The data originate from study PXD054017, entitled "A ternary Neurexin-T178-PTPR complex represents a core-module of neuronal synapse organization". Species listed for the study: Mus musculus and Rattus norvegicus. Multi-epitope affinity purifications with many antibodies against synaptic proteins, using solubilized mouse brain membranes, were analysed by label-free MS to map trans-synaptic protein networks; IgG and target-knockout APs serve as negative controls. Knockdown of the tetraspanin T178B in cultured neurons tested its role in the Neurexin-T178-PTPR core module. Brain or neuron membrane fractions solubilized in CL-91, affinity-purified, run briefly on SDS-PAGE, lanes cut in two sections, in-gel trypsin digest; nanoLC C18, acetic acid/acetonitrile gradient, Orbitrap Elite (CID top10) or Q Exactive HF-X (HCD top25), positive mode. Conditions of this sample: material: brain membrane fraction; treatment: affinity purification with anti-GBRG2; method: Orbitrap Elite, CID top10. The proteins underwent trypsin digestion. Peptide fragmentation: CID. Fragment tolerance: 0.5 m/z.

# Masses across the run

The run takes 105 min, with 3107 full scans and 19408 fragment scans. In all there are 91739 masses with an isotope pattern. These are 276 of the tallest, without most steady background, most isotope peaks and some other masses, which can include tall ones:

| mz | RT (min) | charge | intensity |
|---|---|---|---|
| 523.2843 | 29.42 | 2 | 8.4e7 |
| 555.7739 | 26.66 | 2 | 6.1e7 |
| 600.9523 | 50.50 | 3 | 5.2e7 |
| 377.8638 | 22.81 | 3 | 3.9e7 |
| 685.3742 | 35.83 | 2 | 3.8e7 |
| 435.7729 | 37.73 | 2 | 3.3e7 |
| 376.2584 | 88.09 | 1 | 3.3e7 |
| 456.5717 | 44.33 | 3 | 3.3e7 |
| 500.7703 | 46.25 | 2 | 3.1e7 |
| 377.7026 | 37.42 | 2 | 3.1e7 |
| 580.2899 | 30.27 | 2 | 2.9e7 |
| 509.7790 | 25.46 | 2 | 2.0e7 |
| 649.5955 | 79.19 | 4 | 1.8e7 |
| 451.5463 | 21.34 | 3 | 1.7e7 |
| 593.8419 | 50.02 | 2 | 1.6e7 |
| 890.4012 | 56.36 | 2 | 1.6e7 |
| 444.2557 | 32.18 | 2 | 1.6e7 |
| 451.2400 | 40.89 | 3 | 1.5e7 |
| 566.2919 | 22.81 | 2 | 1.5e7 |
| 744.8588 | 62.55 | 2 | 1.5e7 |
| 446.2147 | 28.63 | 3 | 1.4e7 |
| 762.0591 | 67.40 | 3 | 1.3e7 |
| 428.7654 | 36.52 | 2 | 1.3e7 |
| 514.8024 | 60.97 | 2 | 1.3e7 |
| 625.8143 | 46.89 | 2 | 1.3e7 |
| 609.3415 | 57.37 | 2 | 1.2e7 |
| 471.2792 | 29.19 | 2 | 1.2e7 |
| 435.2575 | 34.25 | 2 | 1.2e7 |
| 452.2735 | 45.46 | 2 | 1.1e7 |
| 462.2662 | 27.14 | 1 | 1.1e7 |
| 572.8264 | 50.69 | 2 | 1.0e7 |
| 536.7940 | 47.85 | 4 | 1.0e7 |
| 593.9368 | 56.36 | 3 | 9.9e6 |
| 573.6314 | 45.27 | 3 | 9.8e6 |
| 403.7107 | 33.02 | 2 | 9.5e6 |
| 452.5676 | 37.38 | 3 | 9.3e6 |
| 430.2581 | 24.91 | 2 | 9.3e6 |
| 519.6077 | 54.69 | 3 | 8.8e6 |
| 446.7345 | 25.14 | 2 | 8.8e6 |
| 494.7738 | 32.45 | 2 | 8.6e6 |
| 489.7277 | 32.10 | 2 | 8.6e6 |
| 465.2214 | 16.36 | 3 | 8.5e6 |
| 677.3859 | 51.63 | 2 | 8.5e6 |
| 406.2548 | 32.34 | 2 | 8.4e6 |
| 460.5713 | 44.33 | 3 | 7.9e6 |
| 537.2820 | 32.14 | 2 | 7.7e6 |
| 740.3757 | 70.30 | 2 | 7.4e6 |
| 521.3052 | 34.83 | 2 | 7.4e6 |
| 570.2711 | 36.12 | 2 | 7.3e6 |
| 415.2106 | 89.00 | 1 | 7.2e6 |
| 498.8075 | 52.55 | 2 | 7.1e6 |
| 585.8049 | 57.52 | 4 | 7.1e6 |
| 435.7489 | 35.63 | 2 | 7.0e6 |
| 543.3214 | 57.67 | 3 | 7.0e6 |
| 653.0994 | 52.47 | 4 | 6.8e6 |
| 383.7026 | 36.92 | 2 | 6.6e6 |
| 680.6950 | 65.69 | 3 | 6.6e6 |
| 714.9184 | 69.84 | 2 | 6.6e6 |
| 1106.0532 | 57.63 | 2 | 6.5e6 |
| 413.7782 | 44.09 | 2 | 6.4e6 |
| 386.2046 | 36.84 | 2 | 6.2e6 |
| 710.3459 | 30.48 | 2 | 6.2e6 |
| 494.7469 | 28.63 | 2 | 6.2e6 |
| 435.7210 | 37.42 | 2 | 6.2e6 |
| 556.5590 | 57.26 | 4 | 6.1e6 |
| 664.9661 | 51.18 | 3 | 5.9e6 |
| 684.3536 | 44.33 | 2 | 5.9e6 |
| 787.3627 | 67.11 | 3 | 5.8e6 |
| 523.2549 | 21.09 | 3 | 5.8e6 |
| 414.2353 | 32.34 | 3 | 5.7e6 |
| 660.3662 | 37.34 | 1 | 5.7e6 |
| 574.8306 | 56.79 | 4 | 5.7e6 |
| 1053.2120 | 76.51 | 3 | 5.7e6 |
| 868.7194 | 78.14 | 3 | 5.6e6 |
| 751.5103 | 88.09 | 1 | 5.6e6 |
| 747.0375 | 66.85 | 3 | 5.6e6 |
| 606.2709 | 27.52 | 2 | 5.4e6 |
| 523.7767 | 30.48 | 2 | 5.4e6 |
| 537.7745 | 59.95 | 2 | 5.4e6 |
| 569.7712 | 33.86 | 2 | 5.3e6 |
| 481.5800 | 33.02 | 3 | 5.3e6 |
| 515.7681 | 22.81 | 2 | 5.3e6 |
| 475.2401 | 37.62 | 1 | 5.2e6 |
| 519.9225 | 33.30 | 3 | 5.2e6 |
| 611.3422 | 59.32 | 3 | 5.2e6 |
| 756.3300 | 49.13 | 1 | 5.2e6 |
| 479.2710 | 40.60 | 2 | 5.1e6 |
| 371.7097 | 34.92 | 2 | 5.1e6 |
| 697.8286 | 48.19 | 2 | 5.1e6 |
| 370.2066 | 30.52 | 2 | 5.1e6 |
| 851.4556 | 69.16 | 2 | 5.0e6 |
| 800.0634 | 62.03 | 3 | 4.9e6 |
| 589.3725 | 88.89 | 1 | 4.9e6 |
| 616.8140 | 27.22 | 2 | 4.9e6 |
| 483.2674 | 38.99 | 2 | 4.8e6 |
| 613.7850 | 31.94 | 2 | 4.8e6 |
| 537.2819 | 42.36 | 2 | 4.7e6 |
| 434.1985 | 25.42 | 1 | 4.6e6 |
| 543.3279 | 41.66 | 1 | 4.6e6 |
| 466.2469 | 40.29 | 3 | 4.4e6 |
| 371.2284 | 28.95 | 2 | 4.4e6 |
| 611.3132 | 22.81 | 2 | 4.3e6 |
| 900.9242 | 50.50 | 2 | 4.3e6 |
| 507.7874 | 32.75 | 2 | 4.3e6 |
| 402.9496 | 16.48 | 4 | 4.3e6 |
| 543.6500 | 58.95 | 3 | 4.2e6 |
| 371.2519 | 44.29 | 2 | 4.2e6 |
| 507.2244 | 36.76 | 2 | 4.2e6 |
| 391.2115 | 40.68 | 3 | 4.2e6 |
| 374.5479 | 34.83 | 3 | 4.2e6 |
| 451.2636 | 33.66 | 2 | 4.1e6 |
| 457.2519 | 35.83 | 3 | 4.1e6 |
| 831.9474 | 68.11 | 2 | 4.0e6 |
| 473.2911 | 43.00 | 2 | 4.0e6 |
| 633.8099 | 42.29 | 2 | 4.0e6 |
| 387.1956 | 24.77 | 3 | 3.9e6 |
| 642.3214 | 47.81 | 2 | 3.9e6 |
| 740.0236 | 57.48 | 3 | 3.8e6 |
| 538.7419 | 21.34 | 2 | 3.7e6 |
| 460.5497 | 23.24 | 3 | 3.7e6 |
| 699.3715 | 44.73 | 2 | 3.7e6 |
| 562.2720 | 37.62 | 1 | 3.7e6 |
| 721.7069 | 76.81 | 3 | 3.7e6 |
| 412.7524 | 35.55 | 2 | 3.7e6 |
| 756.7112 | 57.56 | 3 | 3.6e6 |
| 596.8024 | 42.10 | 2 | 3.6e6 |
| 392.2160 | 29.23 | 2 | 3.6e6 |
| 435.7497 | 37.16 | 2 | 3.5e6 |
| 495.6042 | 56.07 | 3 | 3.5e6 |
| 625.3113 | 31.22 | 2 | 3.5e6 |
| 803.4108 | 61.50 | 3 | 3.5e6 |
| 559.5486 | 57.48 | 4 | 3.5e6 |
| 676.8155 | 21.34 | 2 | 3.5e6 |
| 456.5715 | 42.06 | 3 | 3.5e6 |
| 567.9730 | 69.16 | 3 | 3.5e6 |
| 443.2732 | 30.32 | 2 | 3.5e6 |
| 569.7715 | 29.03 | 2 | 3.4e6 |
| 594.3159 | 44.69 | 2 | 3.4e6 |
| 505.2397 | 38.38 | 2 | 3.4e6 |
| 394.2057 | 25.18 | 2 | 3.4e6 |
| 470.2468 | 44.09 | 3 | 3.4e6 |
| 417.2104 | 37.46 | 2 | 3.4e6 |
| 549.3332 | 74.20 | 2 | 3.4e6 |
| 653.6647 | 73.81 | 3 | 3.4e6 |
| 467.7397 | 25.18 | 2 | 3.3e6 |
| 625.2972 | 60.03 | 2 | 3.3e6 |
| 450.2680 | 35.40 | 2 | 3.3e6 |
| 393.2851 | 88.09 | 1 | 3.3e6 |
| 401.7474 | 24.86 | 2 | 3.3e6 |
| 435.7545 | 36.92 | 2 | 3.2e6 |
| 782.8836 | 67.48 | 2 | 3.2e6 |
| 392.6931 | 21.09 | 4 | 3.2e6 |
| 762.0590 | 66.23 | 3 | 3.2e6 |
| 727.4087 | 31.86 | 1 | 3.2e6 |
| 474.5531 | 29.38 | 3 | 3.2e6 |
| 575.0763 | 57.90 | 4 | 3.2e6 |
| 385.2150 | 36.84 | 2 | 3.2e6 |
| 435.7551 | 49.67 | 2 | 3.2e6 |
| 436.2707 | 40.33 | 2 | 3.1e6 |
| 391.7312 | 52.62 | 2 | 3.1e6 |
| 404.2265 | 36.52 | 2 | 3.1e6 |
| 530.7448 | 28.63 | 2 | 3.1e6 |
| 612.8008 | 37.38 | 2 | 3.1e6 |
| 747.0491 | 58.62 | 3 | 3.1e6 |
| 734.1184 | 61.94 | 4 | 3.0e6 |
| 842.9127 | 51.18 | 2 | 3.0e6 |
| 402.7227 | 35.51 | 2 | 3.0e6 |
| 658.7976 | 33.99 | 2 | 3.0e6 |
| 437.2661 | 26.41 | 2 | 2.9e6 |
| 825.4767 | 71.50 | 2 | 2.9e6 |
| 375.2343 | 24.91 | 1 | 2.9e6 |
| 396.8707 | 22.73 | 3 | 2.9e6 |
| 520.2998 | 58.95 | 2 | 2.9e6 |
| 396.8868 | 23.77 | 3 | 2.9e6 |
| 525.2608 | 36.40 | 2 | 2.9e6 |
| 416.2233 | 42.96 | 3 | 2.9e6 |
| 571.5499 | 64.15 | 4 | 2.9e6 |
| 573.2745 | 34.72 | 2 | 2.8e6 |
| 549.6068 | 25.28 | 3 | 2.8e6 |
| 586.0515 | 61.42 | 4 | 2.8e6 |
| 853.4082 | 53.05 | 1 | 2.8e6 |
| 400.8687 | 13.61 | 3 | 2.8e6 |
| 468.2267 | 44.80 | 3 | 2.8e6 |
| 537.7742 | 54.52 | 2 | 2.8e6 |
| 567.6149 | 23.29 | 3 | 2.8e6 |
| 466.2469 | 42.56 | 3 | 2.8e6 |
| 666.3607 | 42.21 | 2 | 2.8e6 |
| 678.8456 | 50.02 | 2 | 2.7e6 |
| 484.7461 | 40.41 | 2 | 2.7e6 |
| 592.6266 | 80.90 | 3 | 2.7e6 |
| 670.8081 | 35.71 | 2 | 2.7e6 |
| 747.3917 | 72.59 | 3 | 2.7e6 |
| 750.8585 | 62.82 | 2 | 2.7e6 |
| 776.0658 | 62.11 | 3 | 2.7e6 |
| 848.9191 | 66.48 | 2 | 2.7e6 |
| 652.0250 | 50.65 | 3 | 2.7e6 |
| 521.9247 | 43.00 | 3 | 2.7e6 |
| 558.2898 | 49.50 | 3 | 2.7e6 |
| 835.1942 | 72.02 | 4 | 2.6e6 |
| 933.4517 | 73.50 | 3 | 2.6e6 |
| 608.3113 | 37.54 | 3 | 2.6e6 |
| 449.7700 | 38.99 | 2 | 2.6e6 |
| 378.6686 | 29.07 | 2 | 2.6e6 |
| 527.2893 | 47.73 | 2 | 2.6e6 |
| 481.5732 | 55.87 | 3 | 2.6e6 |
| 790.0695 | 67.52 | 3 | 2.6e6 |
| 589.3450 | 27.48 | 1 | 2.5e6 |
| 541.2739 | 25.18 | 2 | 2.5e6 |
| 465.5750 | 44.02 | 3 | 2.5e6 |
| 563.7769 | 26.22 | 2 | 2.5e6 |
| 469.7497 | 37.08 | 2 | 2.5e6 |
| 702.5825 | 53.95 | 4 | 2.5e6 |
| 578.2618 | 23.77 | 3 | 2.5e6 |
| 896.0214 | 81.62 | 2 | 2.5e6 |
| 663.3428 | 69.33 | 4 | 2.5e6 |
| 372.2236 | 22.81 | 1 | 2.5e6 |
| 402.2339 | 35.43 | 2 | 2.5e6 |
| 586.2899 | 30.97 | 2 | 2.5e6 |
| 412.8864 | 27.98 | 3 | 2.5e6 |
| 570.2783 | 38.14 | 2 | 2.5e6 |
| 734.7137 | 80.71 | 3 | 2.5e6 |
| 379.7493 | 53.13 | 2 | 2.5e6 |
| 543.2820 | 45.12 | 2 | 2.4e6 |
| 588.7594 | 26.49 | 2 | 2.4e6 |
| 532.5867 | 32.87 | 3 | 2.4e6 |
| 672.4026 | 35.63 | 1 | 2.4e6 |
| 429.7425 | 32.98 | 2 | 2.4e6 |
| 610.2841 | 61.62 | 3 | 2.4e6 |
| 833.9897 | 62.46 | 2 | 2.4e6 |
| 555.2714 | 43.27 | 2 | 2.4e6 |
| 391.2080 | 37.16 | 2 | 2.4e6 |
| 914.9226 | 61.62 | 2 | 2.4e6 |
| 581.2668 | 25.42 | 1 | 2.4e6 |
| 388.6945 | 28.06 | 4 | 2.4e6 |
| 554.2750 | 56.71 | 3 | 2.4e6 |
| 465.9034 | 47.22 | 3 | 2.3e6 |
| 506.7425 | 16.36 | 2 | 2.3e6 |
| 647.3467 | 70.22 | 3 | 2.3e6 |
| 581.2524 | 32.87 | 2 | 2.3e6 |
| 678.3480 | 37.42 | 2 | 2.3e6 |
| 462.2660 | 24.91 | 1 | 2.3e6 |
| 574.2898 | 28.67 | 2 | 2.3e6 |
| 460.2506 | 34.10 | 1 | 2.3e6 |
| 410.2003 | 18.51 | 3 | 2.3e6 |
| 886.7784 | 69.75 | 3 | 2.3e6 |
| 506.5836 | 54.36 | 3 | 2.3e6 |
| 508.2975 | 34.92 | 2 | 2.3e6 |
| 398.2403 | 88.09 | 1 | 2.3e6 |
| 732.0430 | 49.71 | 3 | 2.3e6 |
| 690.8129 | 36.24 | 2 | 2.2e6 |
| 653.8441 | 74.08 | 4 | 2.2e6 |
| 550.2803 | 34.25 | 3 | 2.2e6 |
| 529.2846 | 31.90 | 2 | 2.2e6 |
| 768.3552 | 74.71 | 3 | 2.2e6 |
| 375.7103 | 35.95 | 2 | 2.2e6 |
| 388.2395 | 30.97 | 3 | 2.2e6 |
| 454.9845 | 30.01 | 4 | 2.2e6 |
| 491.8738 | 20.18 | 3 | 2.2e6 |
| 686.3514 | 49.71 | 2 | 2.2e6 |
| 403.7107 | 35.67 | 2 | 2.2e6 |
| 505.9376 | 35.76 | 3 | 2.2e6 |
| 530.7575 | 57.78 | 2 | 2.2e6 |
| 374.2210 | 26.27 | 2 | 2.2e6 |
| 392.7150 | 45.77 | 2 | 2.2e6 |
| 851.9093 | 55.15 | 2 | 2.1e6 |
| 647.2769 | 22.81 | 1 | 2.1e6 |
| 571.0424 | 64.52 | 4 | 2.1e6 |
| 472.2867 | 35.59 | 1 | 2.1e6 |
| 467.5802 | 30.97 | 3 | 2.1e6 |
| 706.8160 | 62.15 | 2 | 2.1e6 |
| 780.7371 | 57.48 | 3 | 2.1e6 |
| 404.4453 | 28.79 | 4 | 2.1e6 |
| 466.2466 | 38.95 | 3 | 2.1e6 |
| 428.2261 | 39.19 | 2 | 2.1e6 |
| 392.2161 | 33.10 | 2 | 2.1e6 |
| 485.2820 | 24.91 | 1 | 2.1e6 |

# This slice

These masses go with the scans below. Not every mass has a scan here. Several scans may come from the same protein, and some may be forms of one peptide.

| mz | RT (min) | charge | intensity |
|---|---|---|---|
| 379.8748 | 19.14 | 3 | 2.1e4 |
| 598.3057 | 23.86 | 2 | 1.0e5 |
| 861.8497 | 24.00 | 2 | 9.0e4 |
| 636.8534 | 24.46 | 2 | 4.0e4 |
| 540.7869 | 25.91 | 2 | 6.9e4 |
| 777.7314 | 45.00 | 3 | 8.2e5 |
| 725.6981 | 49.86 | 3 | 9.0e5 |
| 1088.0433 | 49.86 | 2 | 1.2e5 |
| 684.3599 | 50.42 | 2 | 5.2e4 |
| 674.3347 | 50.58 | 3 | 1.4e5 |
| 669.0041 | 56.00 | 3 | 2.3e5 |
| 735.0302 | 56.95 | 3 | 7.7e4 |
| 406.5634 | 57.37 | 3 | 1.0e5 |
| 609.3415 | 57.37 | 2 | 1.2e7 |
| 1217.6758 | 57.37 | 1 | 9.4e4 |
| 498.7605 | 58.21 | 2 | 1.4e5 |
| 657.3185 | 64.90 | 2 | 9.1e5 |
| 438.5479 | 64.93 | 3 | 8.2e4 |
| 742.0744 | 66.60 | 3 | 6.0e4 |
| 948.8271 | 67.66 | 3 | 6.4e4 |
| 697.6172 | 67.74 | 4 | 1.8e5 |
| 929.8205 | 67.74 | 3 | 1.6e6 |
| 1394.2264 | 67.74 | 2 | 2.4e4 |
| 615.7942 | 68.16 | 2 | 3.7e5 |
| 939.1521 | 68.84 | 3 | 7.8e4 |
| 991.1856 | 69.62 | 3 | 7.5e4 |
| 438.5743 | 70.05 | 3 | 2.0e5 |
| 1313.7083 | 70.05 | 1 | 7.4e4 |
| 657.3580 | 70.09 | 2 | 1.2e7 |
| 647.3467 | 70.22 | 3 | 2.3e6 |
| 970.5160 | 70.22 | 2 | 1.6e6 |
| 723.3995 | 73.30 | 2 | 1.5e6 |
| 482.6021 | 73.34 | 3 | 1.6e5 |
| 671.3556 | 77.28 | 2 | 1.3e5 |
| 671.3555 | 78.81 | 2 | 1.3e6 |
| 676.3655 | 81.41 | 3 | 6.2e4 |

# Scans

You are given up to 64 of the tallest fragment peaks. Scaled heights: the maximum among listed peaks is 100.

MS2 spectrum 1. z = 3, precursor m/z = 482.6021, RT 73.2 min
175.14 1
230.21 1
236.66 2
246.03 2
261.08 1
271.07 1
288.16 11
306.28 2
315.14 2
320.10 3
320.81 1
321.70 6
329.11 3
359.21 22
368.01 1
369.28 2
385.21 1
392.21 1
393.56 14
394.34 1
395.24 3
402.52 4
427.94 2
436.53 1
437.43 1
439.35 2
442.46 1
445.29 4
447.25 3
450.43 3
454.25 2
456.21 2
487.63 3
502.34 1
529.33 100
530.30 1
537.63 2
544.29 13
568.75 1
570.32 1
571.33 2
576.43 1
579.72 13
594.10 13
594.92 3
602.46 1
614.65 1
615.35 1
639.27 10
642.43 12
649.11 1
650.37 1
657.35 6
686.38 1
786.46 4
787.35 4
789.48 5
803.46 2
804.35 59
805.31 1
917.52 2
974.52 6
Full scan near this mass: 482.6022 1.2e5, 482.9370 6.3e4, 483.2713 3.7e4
Interpretation: MNLNPSFLGIALR [99%]
Protein: Polyisoprenoid diphosphate/phosphate phosphohydrolase PLPP6 (Plpp6, Q9D4F2)
Annotated peaks: {"y2": 288.16, "y3": 359.21, "y4++": 236.66, "y5": 529.33, "y6": 642.43, "y6++": 321.70, "y7": 789.48, "y7++": 395.24, "b6": 657.35, "b6++": 329.11, "b7": 804.35, "b9": 974.52, "b11++": 579.72, "y4-H2O": 454.25, "b6-H2O": 639.27, "b6-H2O++": 320.10, "b7-NH3": 787.35, "b7-H2O++": 393.56, "b8-H2O++": 450.43, "a4": 445.29, "y10++ or b10++": 544.29, "y5 isotope": 530.30, "b7 isotope": 805.31}

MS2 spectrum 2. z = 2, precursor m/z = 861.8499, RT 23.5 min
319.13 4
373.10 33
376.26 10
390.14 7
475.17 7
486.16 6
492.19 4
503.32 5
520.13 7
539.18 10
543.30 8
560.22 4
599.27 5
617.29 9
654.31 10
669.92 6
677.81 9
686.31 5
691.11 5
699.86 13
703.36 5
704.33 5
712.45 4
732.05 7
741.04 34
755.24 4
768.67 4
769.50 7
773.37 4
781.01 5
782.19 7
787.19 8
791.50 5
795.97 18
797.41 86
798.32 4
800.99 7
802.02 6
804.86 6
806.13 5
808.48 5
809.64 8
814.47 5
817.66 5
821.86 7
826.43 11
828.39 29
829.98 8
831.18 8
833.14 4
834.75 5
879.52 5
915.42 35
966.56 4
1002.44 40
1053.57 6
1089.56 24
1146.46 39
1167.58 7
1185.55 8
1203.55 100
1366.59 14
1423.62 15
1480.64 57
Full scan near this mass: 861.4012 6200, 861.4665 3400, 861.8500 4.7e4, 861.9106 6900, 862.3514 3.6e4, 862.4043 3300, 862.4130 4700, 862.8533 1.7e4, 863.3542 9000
Interpretation: NQGGYGGSSSSSS(fo)YGSGR [70%] / NQGGYGGSSSSS(fo)SYGSGR [10%] / NQGGYGGSSSS(fo)SSYGSGR [5%]
Protein: Heterogeneous nuclear ribonucleoprotein A1 (Hnrnpa1, P49312)
Annotated peaks, taking the likeliest candidate: {"y3": 319.13, "y4": 376.26, "y5": 539.18, "y6": 654.31, "y8": 828.39, "y9": 915.42, "y10": 1002.44, "y11": 1089.56, "y12": 1146.46, "y13": 1203.55, "y14": 1366.59, "y15": 1423.62, "y15++": 712.45, "y16": 1480.64, "y16++": 741.04, "y17++": 804.86, "b5": 520.13, "b9": 808.48, "y13-H2O": 1185.55, "y17-H2O++": 795.97, "b5-NH3": 503.32, "b6-NH3": 560.22, "b7-NH3": 617.29, "b8-H2O": 703.36, "b13-NH3": 1167.58, "a5": 492.19}

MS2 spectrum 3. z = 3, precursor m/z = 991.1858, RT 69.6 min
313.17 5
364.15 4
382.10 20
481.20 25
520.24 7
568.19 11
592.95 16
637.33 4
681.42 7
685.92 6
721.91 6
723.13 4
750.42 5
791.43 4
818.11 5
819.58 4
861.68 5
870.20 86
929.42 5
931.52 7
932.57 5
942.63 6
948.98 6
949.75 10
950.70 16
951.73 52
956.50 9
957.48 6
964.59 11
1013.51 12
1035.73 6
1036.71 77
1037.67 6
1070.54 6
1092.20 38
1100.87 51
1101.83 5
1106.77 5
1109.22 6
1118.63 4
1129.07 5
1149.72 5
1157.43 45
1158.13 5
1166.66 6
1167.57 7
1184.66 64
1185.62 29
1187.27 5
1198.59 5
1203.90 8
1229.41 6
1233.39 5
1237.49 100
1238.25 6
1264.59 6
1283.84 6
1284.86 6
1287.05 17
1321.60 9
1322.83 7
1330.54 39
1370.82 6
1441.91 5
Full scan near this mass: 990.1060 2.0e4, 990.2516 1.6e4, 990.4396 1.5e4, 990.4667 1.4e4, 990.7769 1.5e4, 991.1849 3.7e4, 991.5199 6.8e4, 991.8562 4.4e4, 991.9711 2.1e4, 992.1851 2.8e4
Interpretation: (fo)-NVASVC(cam)LQIGYPTVASVPHSIINGYKR [70%] / NVAS(fo)VC(cam)LQIGYPTVASVPHSIINGYKR [10%] / other [20%]
Protein: Large ribosomal subunit protein uL10 (Rplp0, P14869), if the peptide is right
Annotated peaks, taking the likeliest candidate: {"y5": 637.33, "y6": 750.42, "y8": 950.70, "y10": 1184.66, "y10++": 592.95, "y11": 1283.84, "y12": 1370.82, "y13": 1441.91, "y16++": 870.20, "y17++": 951.73, "y19++": 1036.71, "y20++": 1100.87, "y21++": 1157.43, "y22++": 1237.49, "y23++": 1287.05, "b3": 313.17, "b9": 1013.51, "y10-H2O": 1166.66, "b4-H2O": 382.10, "b5-H2O": 481.20, "y24-H2O++ or y24-NH3++": 1321.60, "y24++ or b12": 1330.54, "y10 isotope": 1185.62, "y11 isotope": 1284.86}

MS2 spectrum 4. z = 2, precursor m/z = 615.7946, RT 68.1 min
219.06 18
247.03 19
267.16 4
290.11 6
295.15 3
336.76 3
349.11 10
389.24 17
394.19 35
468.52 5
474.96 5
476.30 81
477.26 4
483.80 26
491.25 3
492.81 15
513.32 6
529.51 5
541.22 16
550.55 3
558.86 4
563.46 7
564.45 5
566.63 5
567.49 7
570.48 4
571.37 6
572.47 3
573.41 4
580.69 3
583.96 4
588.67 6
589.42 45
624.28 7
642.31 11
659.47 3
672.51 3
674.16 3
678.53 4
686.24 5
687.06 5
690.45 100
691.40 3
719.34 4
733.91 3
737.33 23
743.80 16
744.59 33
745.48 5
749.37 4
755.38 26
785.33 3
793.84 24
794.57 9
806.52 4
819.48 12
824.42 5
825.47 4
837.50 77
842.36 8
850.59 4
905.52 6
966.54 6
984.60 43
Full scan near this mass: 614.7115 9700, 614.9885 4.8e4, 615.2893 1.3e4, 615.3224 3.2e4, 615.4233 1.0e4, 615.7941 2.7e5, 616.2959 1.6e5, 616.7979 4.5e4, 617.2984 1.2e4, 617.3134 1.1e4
Interpretation: DMFFTLSVDR [99%]
Protein: Polyisoprenoid diphosphate/phosphate phosphohydrolase PLPP6 (Plpp6, Q9D4F2)
Annotated peaks: {"y2": 290.11, "y3": 389.24, "y4": 476.30, "y5": 589.42, "y6": 690.45, "y7": 837.50, "y8": 984.60, "y8++": 492.81, "b2": 247.03, "b3": 394.19, "b4": 541.22, "b5": 642.31, "b6": 755.38, "b7": 842.36, "y5-H2O": 571.37, "y6-H2O": 672.51, "y7-H2O": 819.48, "y8-H2O": 966.54, "y8-H2O++": 483.80, "b5-H2O": 624.28, "b6-H2O": 737.33, "b7-H2O": 824.42, "a2": 219.06, "a4": 513.32, "y4 isotope": 477.26, "y6 isotope": 691.40}

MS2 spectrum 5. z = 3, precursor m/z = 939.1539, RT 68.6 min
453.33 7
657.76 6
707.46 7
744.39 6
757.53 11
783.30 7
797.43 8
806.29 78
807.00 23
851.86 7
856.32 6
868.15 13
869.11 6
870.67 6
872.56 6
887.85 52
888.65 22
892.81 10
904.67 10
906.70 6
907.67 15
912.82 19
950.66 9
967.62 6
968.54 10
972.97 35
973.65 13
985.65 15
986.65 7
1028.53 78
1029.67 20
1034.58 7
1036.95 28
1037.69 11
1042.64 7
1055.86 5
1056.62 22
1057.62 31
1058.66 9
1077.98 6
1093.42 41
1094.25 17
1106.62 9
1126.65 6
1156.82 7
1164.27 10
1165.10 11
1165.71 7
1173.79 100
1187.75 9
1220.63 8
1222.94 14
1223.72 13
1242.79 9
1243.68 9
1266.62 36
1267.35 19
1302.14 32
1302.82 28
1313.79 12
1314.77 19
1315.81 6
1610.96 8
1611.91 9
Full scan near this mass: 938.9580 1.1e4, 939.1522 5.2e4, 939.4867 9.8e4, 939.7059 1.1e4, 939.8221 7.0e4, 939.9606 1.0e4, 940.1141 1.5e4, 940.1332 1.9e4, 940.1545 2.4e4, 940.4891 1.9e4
Interpretation: NVASVC(cam)LQIGYPTVAS(fo)VPHSIINGYK [60%] / NVASVC(cam)LQIGYPTVASVPHS(fo)IINGYK [20%] / other [20%]
Protein: Large ribosomal subunit protein uL10 (Rplp0, P14869)
Annotated peaks, taking the likeliest candidate: {"y6": 707.46, "y9": 1028.53, "y11": 1242.79, "y12": 1313.79, "y12++": 657.76, "y14++": 757.53, "y15": 1610.96, "y15++": 806.29, "y16++": 887.85, "y18++": 972.97, "y19++": 1036.95, "y20++": 1093.42, "y22++": 1222.94, "y23++": 1266.62, "y24++": 1302.14, "b7": 744.39, "b8": 872.56, "b9": 985.65, "b10": 1042.64, "b12": 1302.82, "y21-H2O++": 1164.27, "b5-H2O": 453.33, "b9-H2O": 967.62, "b9-NH3": 968.54, "b11-H2O": 1187.75, "b9 isotope": 986.65, "y9 isotope": 1029.67, "y11 isotope": 1243.68, "y15 isotope": 1611.91}

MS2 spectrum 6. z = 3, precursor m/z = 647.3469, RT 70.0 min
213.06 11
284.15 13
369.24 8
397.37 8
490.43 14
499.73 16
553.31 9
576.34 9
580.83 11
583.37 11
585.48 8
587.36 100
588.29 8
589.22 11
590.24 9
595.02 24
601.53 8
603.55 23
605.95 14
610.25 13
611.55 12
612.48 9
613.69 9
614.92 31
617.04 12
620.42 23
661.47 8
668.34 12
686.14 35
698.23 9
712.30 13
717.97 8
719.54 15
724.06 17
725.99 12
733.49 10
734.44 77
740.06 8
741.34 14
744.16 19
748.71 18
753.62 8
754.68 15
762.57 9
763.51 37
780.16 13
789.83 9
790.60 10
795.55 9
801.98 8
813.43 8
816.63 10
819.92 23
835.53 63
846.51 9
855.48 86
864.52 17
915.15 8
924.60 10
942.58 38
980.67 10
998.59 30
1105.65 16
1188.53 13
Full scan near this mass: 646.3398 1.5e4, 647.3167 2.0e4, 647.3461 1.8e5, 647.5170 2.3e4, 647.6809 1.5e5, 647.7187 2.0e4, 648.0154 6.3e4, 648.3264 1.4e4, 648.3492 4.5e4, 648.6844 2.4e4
Interpretation: VLALSVETEYTFPLTEK [99%]
Protein: Large ribosomal subunit protein uL10 (Rplp0, P14869)
Annotated peaks: {"y4": 490.43, "y5": 587.36, "y6": 734.44, "y7": 835.53, "y8": 998.59, "y8++": 499.73, "y10++": 614.92, "y15++": 864.52, "b3": 284.15, "b4": 397.37, "b6": 583.37, "b9": 942.58, "b10": 1105.65, "b10++": 553.31, "b13++": 725.99, "y13-H2O++": 763.51, "y15-H2O++": 855.48, "b8-H2O": 795.55, "b9-H2O": 924.60, "b11-H2O++": 595.02, "y5 isotope": 588.29}

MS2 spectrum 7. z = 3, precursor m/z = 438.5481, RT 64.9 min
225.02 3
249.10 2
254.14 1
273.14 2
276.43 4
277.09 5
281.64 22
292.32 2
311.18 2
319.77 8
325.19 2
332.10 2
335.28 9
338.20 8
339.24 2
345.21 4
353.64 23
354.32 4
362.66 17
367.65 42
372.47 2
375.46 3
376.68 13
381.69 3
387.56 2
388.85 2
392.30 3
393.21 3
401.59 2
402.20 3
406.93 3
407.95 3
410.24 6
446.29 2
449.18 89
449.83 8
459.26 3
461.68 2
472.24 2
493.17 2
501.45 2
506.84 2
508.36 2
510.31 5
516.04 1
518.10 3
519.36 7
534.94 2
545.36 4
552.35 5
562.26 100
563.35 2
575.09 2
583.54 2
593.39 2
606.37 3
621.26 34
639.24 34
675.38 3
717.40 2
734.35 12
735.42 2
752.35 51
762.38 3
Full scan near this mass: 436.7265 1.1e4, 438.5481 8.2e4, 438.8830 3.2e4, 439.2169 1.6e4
Interpretation: FEFQSLLNC(cam)R [99%]
Protein: Polyisoprenoid diphosphate/phosphate phosphohydrolase PLPP6 (Plpp6, Q9D4F2)
Annotated peaks: {"y2": 335.28, "y3": 449.18, "y4": 562.26, "y4++": 281.64, "y5": 675.38, "y5++": 338.20, "y6": 762.38, "y6++": 381.69, "y8++": 519.36, "b2": 277.09, "b4": 552.35, "b5": 639.24, "b6": 752.35, "b6++": 376.68, "b5-H2O": 621.26, "b6-H2O": 734.35, "b6-H2O++": 367.65, "a2": 249.10, "y4 isotope": 563.35, "b6-H2O isotope": 735.42}

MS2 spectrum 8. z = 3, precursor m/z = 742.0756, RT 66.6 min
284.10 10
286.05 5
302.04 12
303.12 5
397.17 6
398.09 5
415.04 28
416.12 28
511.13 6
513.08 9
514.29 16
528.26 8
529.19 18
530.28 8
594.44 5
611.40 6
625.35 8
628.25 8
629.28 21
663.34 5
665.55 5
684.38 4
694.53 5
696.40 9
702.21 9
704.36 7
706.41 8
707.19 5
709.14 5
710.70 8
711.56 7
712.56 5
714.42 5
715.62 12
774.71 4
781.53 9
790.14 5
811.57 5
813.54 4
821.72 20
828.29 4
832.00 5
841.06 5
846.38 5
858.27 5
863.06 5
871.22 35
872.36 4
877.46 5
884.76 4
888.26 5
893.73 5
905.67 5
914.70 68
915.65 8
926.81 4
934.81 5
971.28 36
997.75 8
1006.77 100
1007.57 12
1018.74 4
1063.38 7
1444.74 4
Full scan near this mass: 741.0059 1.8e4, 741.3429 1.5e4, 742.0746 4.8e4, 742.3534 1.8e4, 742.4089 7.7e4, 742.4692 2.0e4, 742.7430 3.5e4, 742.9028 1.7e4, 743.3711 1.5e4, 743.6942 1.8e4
Interpretation: VLALSVETEYTFPLTEK(cam)VK [35%] / VLALSVETEYTFPLTE(cam)KVK [20%] / VLALSVETEYTFPLTEKVK(cam) [10%] / other [35%]
Protein: Large ribosomal subunit protein uL10 (Rplp0, P14869), if the peptide is right
Annotated peaks, taking the likeliest candidate: {"y8": 1018.74, "y11++": 706.41, "y13++": 821.72, "y14++": 871.22, "y15++": 914.70, "y16++": 971.28, "y17++": 1006.77, "y18++": 1063.38, "b3": 284.10, "b4": 397.17, "b8": 813.54}

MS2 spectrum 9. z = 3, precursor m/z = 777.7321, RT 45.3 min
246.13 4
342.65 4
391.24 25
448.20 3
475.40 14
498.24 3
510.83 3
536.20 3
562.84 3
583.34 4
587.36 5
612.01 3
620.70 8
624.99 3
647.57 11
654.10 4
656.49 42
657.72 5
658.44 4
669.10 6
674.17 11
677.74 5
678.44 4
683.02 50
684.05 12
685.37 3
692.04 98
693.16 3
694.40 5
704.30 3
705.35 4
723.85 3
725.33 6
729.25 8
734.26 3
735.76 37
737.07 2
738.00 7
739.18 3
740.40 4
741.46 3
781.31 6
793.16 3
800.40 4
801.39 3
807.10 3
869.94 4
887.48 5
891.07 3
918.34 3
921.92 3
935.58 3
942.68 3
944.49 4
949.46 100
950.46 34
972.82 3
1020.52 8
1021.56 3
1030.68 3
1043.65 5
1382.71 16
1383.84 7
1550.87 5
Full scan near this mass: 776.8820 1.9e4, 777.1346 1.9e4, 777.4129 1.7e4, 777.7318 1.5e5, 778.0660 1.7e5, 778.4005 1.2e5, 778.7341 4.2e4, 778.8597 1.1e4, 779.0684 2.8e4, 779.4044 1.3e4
Interpretation: RGSFPLAASGPAQAAPAPPPEDAR [99%]
Protein: Polyisoprenoid diphosphate/phosphate phosphohydrolase PLPP6 (Plpp6, Q9D4F2)
Annotated peaks: {"y2": 246.13, "y5": 587.36, "y6++": 342.65, "y7": 781.31, "y7++": 391.24, "y9": 949.46, "y9++": 475.40, "y10": 1020.52, "y10++": 510.83, "y14++": 694.40, "y20++": 942.68, "b4": 448.20, "b6": 658.44, "b7": 729.25, "b8": 800.40, "b9": 887.48, "b10": 944.49, "b13++": 620.70, "b14++": 656.49, "b15": 1382.71, "b15++": 692.04, "b16++": 740.40, "b17": 1550.87, "b22++": 1043.65, "b14-H2O++": 647.57, "b15-H2O++": 683.02, "y9 isotope": 950.46, "y10 isotope": 1021.56, "b15 isotope": 1383.84}

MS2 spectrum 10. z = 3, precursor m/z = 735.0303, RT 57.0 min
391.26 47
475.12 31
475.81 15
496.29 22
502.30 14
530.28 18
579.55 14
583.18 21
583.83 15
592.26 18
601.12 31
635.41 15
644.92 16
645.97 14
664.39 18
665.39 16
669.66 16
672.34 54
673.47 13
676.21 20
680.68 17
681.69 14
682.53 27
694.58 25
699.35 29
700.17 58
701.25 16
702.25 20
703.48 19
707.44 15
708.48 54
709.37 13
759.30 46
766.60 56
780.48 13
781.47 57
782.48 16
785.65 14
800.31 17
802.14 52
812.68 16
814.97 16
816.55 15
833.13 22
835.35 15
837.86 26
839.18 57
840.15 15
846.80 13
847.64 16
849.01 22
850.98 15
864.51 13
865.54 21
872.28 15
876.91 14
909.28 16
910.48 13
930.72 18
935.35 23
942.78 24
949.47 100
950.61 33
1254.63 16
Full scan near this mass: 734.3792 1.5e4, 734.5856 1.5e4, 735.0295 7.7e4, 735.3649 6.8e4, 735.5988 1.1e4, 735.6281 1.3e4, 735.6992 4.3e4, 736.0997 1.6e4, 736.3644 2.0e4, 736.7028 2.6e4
Interpretation: (fo)-GSFPLAASGPAQAAPAPPPEDAR [35%] / other [65%]
Protein: Polyisoprenoid diphosphate/phosphate phosphohydrolase PLPP6 (Plpp6, Q9D4F2), if the peptide is right
Annotated peaks: {"y7": 781.47, "y7++": 391.26, "y9": 949.47, "y14++": 694.58, "y16++": 766.60, "y17++": 802.14, "y20++": 942.78, "b5": 530.28, "b6": 601.12, "b7": 672.34, "b8": 759.30, "b9": 816.55, "b13++": 592.26, "b14": 1254.63, "y8-NH3": 835.35, "b7 isotope": 673.47, "y7 isotope": 782.48, "y9 isotope": 950.61}

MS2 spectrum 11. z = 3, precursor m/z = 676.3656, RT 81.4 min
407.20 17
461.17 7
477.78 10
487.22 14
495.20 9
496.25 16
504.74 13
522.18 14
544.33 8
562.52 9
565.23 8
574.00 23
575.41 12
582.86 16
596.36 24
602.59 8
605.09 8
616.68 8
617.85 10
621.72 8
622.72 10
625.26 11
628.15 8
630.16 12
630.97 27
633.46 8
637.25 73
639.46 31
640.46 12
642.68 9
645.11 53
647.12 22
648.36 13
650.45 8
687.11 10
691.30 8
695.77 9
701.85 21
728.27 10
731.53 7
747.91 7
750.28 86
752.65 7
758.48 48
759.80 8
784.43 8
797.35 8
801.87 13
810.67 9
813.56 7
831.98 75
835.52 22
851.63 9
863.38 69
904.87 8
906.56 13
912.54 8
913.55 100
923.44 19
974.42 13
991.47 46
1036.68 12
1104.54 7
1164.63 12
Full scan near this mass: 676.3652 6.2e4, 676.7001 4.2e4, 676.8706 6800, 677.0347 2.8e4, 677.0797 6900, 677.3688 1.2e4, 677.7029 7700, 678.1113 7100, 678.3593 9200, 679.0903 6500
Interpretation: SNYFLK(cam)IIQLLDDYPK [75%] / other [25%]
Protein: Large ribosomal subunit protein uL10 (Rplp0, P14869), if the peptide is right
Annotated peaks: {"y3": 407.20, "y4": 522.18, "y5": 637.25, "y6": 750.28, "y7": 863.38, "y8": 991.47, "y8++": 496.25, "y9": 1104.54, "y11++": 701.85, "y12++": 758.48, "y13++": 831.98, "y14++": 913.55, "b5": 625.26, "b7": 923.44, "b9": 1164.63, "b9++": 582.86, "b10++": 639.46, "b11++": 695.77, "y8-NH3": 974.42, "b9-H2O++": 574.00, "b13-H2O++": 801.87}

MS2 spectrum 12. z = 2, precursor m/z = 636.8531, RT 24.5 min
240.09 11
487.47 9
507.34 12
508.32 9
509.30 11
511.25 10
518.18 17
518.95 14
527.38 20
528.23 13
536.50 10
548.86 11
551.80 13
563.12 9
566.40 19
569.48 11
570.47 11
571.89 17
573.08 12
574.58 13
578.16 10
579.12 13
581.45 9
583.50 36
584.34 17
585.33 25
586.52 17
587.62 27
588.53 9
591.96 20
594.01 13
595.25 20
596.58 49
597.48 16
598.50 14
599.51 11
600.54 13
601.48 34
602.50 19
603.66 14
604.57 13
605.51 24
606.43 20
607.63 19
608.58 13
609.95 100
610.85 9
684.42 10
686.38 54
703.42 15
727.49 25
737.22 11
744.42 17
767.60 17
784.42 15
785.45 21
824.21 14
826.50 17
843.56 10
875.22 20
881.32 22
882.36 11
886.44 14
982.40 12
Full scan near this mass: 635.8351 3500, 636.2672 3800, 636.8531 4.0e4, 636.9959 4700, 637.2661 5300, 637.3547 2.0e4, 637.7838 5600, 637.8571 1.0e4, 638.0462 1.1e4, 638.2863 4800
Interpretation: unassigned

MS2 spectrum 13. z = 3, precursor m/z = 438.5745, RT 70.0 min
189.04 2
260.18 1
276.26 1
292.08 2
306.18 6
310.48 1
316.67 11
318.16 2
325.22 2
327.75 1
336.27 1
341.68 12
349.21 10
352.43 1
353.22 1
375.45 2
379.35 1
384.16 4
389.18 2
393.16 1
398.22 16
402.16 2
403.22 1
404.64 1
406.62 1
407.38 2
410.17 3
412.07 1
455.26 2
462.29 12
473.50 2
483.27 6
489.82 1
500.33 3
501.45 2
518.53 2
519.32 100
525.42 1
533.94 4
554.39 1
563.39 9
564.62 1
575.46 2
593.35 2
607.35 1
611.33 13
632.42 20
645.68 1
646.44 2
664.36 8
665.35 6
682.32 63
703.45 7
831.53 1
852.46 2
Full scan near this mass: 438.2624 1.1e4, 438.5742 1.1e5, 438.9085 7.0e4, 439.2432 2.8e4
Interpretation: TSFFQALGITTK [99%]
Protein: Large ribosomal subunit protein uL10 (Rplp0, P14869)
Annotated peaks: {"y3": 349.21, "y4": 462.29, "y5": 519.32, "y6": 632.42, "y6++": 316.67, "y7": 703.45, "y10++": 563.39, "b4": 483.27, "b5": 611.33, "b5++": 306.18, "b6": 682.32, "b6++": 341.68, "b7++": 398.22, "b8": 852.46, "b10++": 533.94, "y8-H2O++": 407.38, "b5-H2O": 593.35, "b6-H2O": 664.36, "b7-H2O++": 389.18}

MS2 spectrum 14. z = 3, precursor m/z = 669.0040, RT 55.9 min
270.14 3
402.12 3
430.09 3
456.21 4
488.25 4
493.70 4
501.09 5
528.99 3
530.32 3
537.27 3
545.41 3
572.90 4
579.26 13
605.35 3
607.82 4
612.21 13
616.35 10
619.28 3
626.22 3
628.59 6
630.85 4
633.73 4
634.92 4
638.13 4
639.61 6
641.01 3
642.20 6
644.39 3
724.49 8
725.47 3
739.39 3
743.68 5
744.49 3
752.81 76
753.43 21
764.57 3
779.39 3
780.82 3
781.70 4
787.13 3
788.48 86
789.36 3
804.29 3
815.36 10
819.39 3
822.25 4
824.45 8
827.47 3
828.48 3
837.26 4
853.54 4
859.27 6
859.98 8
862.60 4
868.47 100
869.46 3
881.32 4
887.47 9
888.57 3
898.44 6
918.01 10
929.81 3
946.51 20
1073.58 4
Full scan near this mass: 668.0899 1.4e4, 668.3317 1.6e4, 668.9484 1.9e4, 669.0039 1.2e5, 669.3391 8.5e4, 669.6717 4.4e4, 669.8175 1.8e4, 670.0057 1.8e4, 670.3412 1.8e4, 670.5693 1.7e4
Interpretation: LGVC(cam)AGESSAWGSVRPLMK [99%]
Protein: Polyisoprenoid diphosphate/phosphate phosphohydrolase PLPP6 (Plpp6, Q9D4F2)
Annotated peaks: {"y4": 488.25, "y5": 644.39, "y8": 887.47, "y9": 1073.58, "y9++": 537.27, "y10++": 572.90, "y11++": 616.35, "y13++": 724.49, "y14++": 752.81, "y15++": 788.48, "y16++": 868.47, "y17++": 918.01, "y18++": 946.51, "b3": 270.14, "b4": 430.09, "b5": 501.09, "b12-H2O++ or y16+++": 579.26, "y8 isotope": 888.57}

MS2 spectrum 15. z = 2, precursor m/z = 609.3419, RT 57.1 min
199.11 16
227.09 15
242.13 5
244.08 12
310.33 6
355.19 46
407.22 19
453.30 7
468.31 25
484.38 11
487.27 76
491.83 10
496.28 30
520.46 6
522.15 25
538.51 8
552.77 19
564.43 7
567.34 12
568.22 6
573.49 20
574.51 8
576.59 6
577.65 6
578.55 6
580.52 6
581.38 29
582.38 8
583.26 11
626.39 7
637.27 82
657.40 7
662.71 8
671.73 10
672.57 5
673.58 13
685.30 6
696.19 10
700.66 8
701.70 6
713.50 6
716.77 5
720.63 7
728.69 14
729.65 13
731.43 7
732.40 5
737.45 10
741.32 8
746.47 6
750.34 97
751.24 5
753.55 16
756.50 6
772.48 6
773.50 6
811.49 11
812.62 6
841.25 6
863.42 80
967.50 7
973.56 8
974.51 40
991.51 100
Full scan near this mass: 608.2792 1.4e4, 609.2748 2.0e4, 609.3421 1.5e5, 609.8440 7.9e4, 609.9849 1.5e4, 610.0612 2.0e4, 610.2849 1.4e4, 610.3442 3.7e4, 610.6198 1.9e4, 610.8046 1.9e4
Interpretation: IIQLLDDYPK [99%]
Protein: Large ribosomal subunit protein uL10 (Rplp0, P14869)
Annotated peaks: {"y2": 244.08, "y3": 407.22, "y4": 522.15, "y5": 637.27, "y6": 750.34, "y7": 863.42, "y8": 991.51, "y8++": 496.28, "y9++": 552.77, "b3": 355.19, "b4": 468.31, "b5": 581.38, "b7": 811.49, "b8": 974.51, "y8-H2O": 973.56, "y8-H2O++": 487.27, "b5-NH3": 564.43, "a2": 199.11, "b2 or y2-NH3": 227.09, "b5 isotope": 582.38, "y6 isotope": 751.24, "b7 isotope": 812.62}

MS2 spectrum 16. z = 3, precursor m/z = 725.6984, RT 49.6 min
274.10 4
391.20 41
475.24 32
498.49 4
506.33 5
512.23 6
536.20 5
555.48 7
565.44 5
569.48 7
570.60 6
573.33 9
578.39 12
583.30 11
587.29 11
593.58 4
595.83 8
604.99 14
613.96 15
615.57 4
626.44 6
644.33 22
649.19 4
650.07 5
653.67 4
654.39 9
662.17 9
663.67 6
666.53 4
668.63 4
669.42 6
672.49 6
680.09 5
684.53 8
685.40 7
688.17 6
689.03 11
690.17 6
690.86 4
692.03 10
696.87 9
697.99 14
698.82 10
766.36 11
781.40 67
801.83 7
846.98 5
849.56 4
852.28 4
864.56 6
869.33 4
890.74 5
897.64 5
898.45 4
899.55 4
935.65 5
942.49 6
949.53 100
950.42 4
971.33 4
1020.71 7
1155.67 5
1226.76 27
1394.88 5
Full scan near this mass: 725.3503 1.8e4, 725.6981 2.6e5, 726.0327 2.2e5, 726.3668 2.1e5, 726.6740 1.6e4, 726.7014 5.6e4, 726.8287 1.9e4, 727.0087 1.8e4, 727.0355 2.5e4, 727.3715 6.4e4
Relative to scan 9, the neutral mass is about 156.10 Da lighter. The peaks in common include that scan's y5, y7, y7++, y9, y9++ and y20++. Shifted by that mass, divided by the ion's charge: scan 9's b7 to 573.33 (b6 here), b8 to 644.33 (b7 here), b14++ to 578.39 (b13++ here), b15 to 1226.76 (b14 here), b15++ to 613.96 (b14++ here).
Interpretation: GSFPLAASGPAQAAPAPPPEDAR [90%]
Protein: Polyisoprenoid diphosphate/phosphate phosphohydrolase PLPP6 (Plpp6, Q9D4F2)
Annotated peaks: {"y5": 587.29, "y7": 781.40, "y7++": 391.20, "y9": 949.53, "y9++": 475.24, "y16++": 766.36, "y20++": 942.49, "b6": 573.33, "b7": 644.33, "b13": 1155.67, "b13++": 578.39, "b14": 1226.76, "b14++": 613.96, "b15++": 662.17, "b16": 1394.88, "b16++": 697.99, "b3-H2O": 274.10, "b7-H2O": 626.44, "b14-H2O++": 604.99, "b16-H2O++": 689.03, "y9 isotope": 950.42}

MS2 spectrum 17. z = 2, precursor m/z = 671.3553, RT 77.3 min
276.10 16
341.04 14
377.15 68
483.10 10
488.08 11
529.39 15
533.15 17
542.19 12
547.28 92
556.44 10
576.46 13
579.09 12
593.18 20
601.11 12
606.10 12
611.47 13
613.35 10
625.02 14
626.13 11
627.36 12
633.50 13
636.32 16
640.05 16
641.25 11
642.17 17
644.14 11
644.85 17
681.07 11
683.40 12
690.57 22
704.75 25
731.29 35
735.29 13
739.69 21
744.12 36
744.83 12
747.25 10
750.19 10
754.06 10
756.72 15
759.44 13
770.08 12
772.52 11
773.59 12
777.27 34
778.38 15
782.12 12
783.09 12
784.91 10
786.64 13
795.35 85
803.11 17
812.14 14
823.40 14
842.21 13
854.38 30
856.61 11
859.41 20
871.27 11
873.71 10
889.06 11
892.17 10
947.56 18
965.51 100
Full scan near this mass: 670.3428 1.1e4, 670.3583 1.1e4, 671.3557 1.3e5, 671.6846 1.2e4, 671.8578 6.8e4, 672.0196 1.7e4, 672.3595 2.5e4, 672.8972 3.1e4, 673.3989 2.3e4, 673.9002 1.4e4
Interpretation: TSFFQALGITTK(fo) [25%] / TSFFQALGITT(fo)K [10%] / other [65%]
Protein: Large ribosomal subunit protein uL10 (Rplp0, P14869), if the peptide is right
Annotated peaks, taking the likeliest candidate: {"y2": 276.10, "y3": 377.15, "y5": 547.28, "y7": 731.29, "y8": 859.41, "b4": 483.10, "b7": 795.35, "b9": 965.51, "b5-H2O": 593.18, "b7-H2O": 777.27, "b7-H2O isotope": 778.38}

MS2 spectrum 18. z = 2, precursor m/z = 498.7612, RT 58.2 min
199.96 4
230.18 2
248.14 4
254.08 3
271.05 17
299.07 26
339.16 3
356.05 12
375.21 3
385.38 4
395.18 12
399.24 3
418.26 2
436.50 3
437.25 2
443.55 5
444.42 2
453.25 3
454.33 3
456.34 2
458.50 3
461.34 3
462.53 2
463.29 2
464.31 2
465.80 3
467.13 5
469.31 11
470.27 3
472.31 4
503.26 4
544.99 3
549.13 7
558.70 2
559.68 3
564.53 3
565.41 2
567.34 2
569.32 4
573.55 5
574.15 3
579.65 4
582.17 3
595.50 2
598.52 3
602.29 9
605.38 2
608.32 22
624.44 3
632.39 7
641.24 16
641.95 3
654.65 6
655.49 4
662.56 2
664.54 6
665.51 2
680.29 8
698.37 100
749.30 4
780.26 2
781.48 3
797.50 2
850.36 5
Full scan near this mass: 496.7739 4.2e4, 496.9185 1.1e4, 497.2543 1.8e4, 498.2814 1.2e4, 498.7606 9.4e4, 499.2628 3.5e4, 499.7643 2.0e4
Interpretation: (fo)-GNVGFVFTK [90%]
Protein: Large ribosomal subunit protein uL10 (Rplp0, P14869)
Annotated peaks: {"y2": 248.14, "y3": 395.18, "y5": 641.24, "y6": 698.37, "y7": 797.50, "b2": 199.96, "b3": 299.07, "b4": 356.05, "b5": 503.26, "b6": 602.29, "b7": 749.30, "b8": 850.36, "y2-H2O": 230.18, "y6-H2O": 680.29, "b4-NH3": 339.16, "a3": 271.05}

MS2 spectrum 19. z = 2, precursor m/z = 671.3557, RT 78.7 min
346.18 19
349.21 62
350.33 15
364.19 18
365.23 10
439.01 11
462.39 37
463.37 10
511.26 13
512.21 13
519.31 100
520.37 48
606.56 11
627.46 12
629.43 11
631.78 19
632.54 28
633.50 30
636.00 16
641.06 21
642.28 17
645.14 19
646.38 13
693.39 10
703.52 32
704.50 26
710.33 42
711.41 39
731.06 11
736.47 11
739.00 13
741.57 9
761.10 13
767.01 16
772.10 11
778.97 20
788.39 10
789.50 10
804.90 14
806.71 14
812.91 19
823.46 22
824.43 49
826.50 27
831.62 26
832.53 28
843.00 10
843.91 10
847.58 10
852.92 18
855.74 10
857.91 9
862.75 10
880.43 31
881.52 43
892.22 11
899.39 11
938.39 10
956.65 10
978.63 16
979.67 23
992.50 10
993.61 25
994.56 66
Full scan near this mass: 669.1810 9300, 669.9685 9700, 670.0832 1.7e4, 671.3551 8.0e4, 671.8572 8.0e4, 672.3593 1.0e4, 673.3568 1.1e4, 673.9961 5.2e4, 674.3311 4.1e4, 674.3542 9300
Against scan 13, the neutral mass is about 28.00 Da heavier. Recurring here: scan 13's y3, y4, y5, y6 and y7. Moved by the same mass: that scan's b4 to 511.26, b6 to 710.33, b8 to 880.43.
Interpretation: (fo)-TSFFQALGITTK [75%] / T(fo)SFFQALGITTK [5%] / TS(fo)FFQALGITTK [5%]
Protein: Large ribosomal subunit protein uL10 (Rplp0, P14869)
Annotated peaks, taking the likeliest candidate: {"y3": 349.21, "y4": 462.39, "y5": 519.31, "y6": 632.54, "y7": 703.52, "y8": 831.62, "y9": 978.63, "b3": 364.19, "b4": 511.26, "b6": 710.33, "b7": 823.46, "b8": 880.43, "b9": 993.61, "b3-H2O": 346.18, "b6-NH3": 693.39, "y3 isotope": 350.33, "y4 isotope": 463.37}

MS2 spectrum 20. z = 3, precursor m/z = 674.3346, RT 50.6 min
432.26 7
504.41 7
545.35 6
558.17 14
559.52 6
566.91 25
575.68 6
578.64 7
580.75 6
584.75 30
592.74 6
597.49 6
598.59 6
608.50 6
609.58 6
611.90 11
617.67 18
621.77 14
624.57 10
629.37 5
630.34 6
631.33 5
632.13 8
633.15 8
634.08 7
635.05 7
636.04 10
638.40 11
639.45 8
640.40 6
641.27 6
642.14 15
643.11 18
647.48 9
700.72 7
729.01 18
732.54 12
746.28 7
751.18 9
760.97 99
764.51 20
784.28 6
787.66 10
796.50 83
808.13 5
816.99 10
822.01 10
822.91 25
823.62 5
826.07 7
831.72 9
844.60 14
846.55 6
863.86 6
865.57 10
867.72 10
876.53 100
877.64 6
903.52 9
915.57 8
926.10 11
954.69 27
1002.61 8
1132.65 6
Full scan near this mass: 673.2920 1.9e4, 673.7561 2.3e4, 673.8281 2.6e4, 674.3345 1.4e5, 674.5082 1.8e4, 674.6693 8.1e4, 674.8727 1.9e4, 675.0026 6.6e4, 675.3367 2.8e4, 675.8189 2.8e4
Against scan 14, the neutral mass is about 15.99 Da heavier. Shifted by that mass, divided by the ion's charge: that scan's y4 to 504.41, y8 to 903.52, y9++ to 545.35, y10++ to 580.75, y11++ to 624.57.
Interpretation: LGVC(cam)AGESSAWGSVRPLM(ox)K [99%]
Protein: Polyisoprenoid diphosphate/phosphate phosphohydrolase PLPP6 (Plpp6, Q9D4F2)
Annotated peaks: {"y4": 504.41, "y7": 846.55, "y8": 903.52, "y9++": 545.35, "y10++": 580.75, "y11++": 624.57, "y13++": 732.54, "y14++": 760.97, "y15++": 796.50, "y16++": 876.53, "y16+++": 584.75, "y17++": 926.10, "y18++": 954.69, "b6": 558.17, "b16++": 808.13}

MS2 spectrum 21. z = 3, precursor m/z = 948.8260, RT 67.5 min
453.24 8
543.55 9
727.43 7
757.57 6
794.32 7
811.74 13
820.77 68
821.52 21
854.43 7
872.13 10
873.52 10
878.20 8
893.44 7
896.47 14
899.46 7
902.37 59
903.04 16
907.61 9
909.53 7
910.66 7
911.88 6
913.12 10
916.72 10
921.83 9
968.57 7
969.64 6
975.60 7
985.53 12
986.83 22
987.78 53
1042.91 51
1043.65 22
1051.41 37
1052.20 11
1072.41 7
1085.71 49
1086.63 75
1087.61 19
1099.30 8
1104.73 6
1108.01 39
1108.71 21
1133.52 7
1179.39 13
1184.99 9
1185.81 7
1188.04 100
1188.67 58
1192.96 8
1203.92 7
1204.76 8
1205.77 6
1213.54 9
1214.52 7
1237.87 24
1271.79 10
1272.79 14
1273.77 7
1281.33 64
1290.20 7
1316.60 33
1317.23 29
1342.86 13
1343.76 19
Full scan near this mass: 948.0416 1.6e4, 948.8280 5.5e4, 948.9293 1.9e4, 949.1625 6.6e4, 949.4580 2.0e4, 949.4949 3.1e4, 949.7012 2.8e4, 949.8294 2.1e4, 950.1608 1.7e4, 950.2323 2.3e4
Interpretation: NVASVC(cam)LQIGYPTVASVPH(cam)SIINGYK [65%] / other [35%]
Protein: Large ribosomal subunit protein uL10 (Rplp0, P14869), if the peptide is right
Annotated peaks: {"y9": 1085.71, "y9++": 543.55, "y10": 1184.99, "y11": 1271.79, "y12": 1342.86, "y15++": 820.77, "y16++": 902.37, "y19++": 1051.41, "y20++": 1108.01, "y21++": 1188.04, "y24++": 1316.60, "y24+++": 878.20, "b9": 985.53, "y15-H2O++": 811.74, "y17-H2O++": 921.83, "b7-NH3": 727.43, "b9-NH3": 968.57, "b11-NH3": 1188.67, "y10 isotope": 1185.81}

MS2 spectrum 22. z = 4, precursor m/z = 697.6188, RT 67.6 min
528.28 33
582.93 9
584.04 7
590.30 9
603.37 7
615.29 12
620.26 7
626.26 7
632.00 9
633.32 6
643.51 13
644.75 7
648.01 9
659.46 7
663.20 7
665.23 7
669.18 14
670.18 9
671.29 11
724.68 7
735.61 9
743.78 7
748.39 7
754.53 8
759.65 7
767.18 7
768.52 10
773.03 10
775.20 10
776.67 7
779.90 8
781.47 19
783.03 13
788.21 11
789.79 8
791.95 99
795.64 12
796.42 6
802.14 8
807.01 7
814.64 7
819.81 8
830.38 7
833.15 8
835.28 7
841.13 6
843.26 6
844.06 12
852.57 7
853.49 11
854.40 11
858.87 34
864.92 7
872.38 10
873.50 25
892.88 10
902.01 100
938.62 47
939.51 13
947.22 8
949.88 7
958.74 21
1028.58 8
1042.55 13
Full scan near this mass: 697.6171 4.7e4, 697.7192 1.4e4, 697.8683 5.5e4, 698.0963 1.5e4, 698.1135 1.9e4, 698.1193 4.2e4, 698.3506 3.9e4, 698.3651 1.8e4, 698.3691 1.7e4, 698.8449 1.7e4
Interpretation: NVASVC(cam)LQIGYPTVASVPHSIINGYK [90%]
Protein: Large ribosomal subunit protein uL10 (Rplp0, P14869)
Annotated peaks: {"y9": 1028.58, "y12++": 643.51, "y15++": 791.95, "y15+++": 528.28, "y16++": 873.50, "y16+++": 582.93, "y17++": 902.01, "y18++": 958.74, "y24+++": 858.87, "b8": 872.38, "b10": 1042.55, "b8-H2O": 854.40}

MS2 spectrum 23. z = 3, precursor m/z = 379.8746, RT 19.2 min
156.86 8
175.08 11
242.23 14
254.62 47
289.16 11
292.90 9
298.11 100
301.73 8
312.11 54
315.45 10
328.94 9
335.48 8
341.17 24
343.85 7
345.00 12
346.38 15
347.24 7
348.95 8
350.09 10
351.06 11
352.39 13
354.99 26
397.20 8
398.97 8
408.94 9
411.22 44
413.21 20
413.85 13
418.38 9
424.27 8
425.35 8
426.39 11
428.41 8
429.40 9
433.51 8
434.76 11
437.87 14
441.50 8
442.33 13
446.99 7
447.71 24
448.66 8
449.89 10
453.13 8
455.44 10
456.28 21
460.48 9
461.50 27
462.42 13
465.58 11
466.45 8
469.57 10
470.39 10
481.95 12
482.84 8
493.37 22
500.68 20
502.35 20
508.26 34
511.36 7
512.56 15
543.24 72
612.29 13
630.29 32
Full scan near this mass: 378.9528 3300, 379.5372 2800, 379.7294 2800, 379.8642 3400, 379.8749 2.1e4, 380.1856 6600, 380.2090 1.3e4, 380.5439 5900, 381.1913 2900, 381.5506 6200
Interpretation: LRASDSPVHR [99%]
Protein: Polyisoprenoid diphosphate/phosphate phosphohydrolase PLPP6 (Plpp6, Q9D4F2)
Annotated peaks: {"y1": 175.08, "y2": 312.11, "y3": 411.22, "y4": 508.26, "y4++": 254.62, "y5++": 298.11, "y8++": 434.76, "b3": 341.17, "b5": 543.24, "b6": 630.29, "b8++": 413.85}

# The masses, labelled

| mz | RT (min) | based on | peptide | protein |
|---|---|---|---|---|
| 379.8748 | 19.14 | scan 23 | LRASDSPVHR | Plpp6 |
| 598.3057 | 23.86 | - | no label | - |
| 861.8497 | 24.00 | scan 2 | NQGGYGGSSSSSS(fo)YGSGR (site uncertain) | Hnrnpa1 |
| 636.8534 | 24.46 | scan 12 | no label | - |
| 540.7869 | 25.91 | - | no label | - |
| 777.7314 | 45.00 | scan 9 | RGSFPLAASGPAQAAPAPPPEDAR | Plpp6 |
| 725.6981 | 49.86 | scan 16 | GSFPLAASGPAQAAPAPPPEDAR | Plpp6 |
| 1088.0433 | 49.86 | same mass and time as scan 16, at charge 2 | GSFPLAASGPAQAAPAPPPEDAR | Plpp6 |
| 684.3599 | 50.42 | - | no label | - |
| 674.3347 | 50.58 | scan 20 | LGVC(cam)AGESSAWGSVRPLM(ox)K | Plpp6 |
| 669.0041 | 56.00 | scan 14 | LGVC(cam)AGESSAWGSVRPLMK | Plpp6 |
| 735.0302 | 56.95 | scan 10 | (fo)-GSFPLAASGPAQAAPAPPPEDAR (only a guess) | Plpp6, if the peptide is right |
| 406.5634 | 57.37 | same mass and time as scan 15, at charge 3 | IIQLLDDYPK | Rplp0 |
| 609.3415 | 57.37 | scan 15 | IIQLLDDYPK | Rplp0 |
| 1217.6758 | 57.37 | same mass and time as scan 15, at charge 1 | IIQLLDDYPK | Rplp0 |
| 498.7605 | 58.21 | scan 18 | (fo)-GNVGFVFTK | Rplp0 |
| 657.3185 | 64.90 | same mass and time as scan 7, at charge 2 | FEFQSLLNC(cam)R | Plpp6 |
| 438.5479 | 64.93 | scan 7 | FEFQSLLNC(cam)R | Plpp6 |
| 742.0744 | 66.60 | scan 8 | VLALSVETEYTFPLTEK(cam)VK (only a guess) | Rplp0, if the peptide is right |
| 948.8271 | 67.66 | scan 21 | NVASVC(cam)LQIGYPTVASVPH(cam)SIINGYK (uncertain) | Rplp0, if the peptide is right |
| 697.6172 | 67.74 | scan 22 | NVASVC(cam)LQIGYPTVASVPHSIINGYK | Rplp0 |
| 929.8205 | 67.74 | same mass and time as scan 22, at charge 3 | NVASVC(cam)LQIGYPTVASVPHSIINGYK | Rplp0 |
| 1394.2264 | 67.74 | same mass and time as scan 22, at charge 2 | NVASVC(cam)LQIGYPTVASVPHSIINGYK | Rplp0 |
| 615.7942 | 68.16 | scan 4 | DMFFTLSVDR | Plpp6 |
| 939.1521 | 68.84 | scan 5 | NVASVC(cam)LQIGYPTVAS(fo)VPHSIINGYK (site uncertain) | Rplp0 |
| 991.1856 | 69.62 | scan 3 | (fo)-NVASVC(cam)LQIGYPTVASVPHSIINGYKR (uncertain) | Rplp0, if the peptide is right |
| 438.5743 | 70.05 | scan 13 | TSFFQALGITTK | Rplp0 |
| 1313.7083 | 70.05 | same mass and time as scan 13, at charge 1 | TSFFQALGITTK | Rplp0 |
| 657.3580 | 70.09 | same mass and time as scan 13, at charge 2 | TSFFQALGITTK | Rplp0 |
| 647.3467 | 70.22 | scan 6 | VLALSVETEYTFPLTEK | Rplp0 |
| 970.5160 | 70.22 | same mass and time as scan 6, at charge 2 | VLALSVETEYTFPLTEK | Rplp0 |
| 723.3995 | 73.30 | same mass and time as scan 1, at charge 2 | MNLNPSFLGIALR | Plpp6 |
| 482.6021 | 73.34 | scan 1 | MNLNPSFLGIALR | Plpp6 |
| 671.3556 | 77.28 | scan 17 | TSFFQALGITTK(fo) (only a guess) | Rplp0, if the peptide is right |
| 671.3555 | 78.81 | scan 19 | (fo)-TSFFQALGITTK (site uncertain) | Rplp0 |
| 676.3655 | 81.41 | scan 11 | SNYFLK(cam)IIQLLDDYPK (uncertain) | Rplp0, if the peptide is right |

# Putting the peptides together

- Scans 1, 4, 7, 9, 14, 16, 20 and 23: 7 peptides of Polyisoprenoid diphosphate/phosphate phosphohydrolase PLPP6 (Plpp6, Q9D4F2). These scans cover residues 36-45, 55-101, 114-132 and 195-204 of its 292 residues. Scan 10 may belong here too.
- Scans 5, 6, 13, 15, 18, 19 and 22: 5 peptides of Large ribosomal subunit protein uL10 (Rplp0, P14869). These scans cover residues 17-26, 84-92, 135-146, 221-246 and 248-264 of its 317 residues. Scans 3, 8, 11, 17 and 21 may belong here too.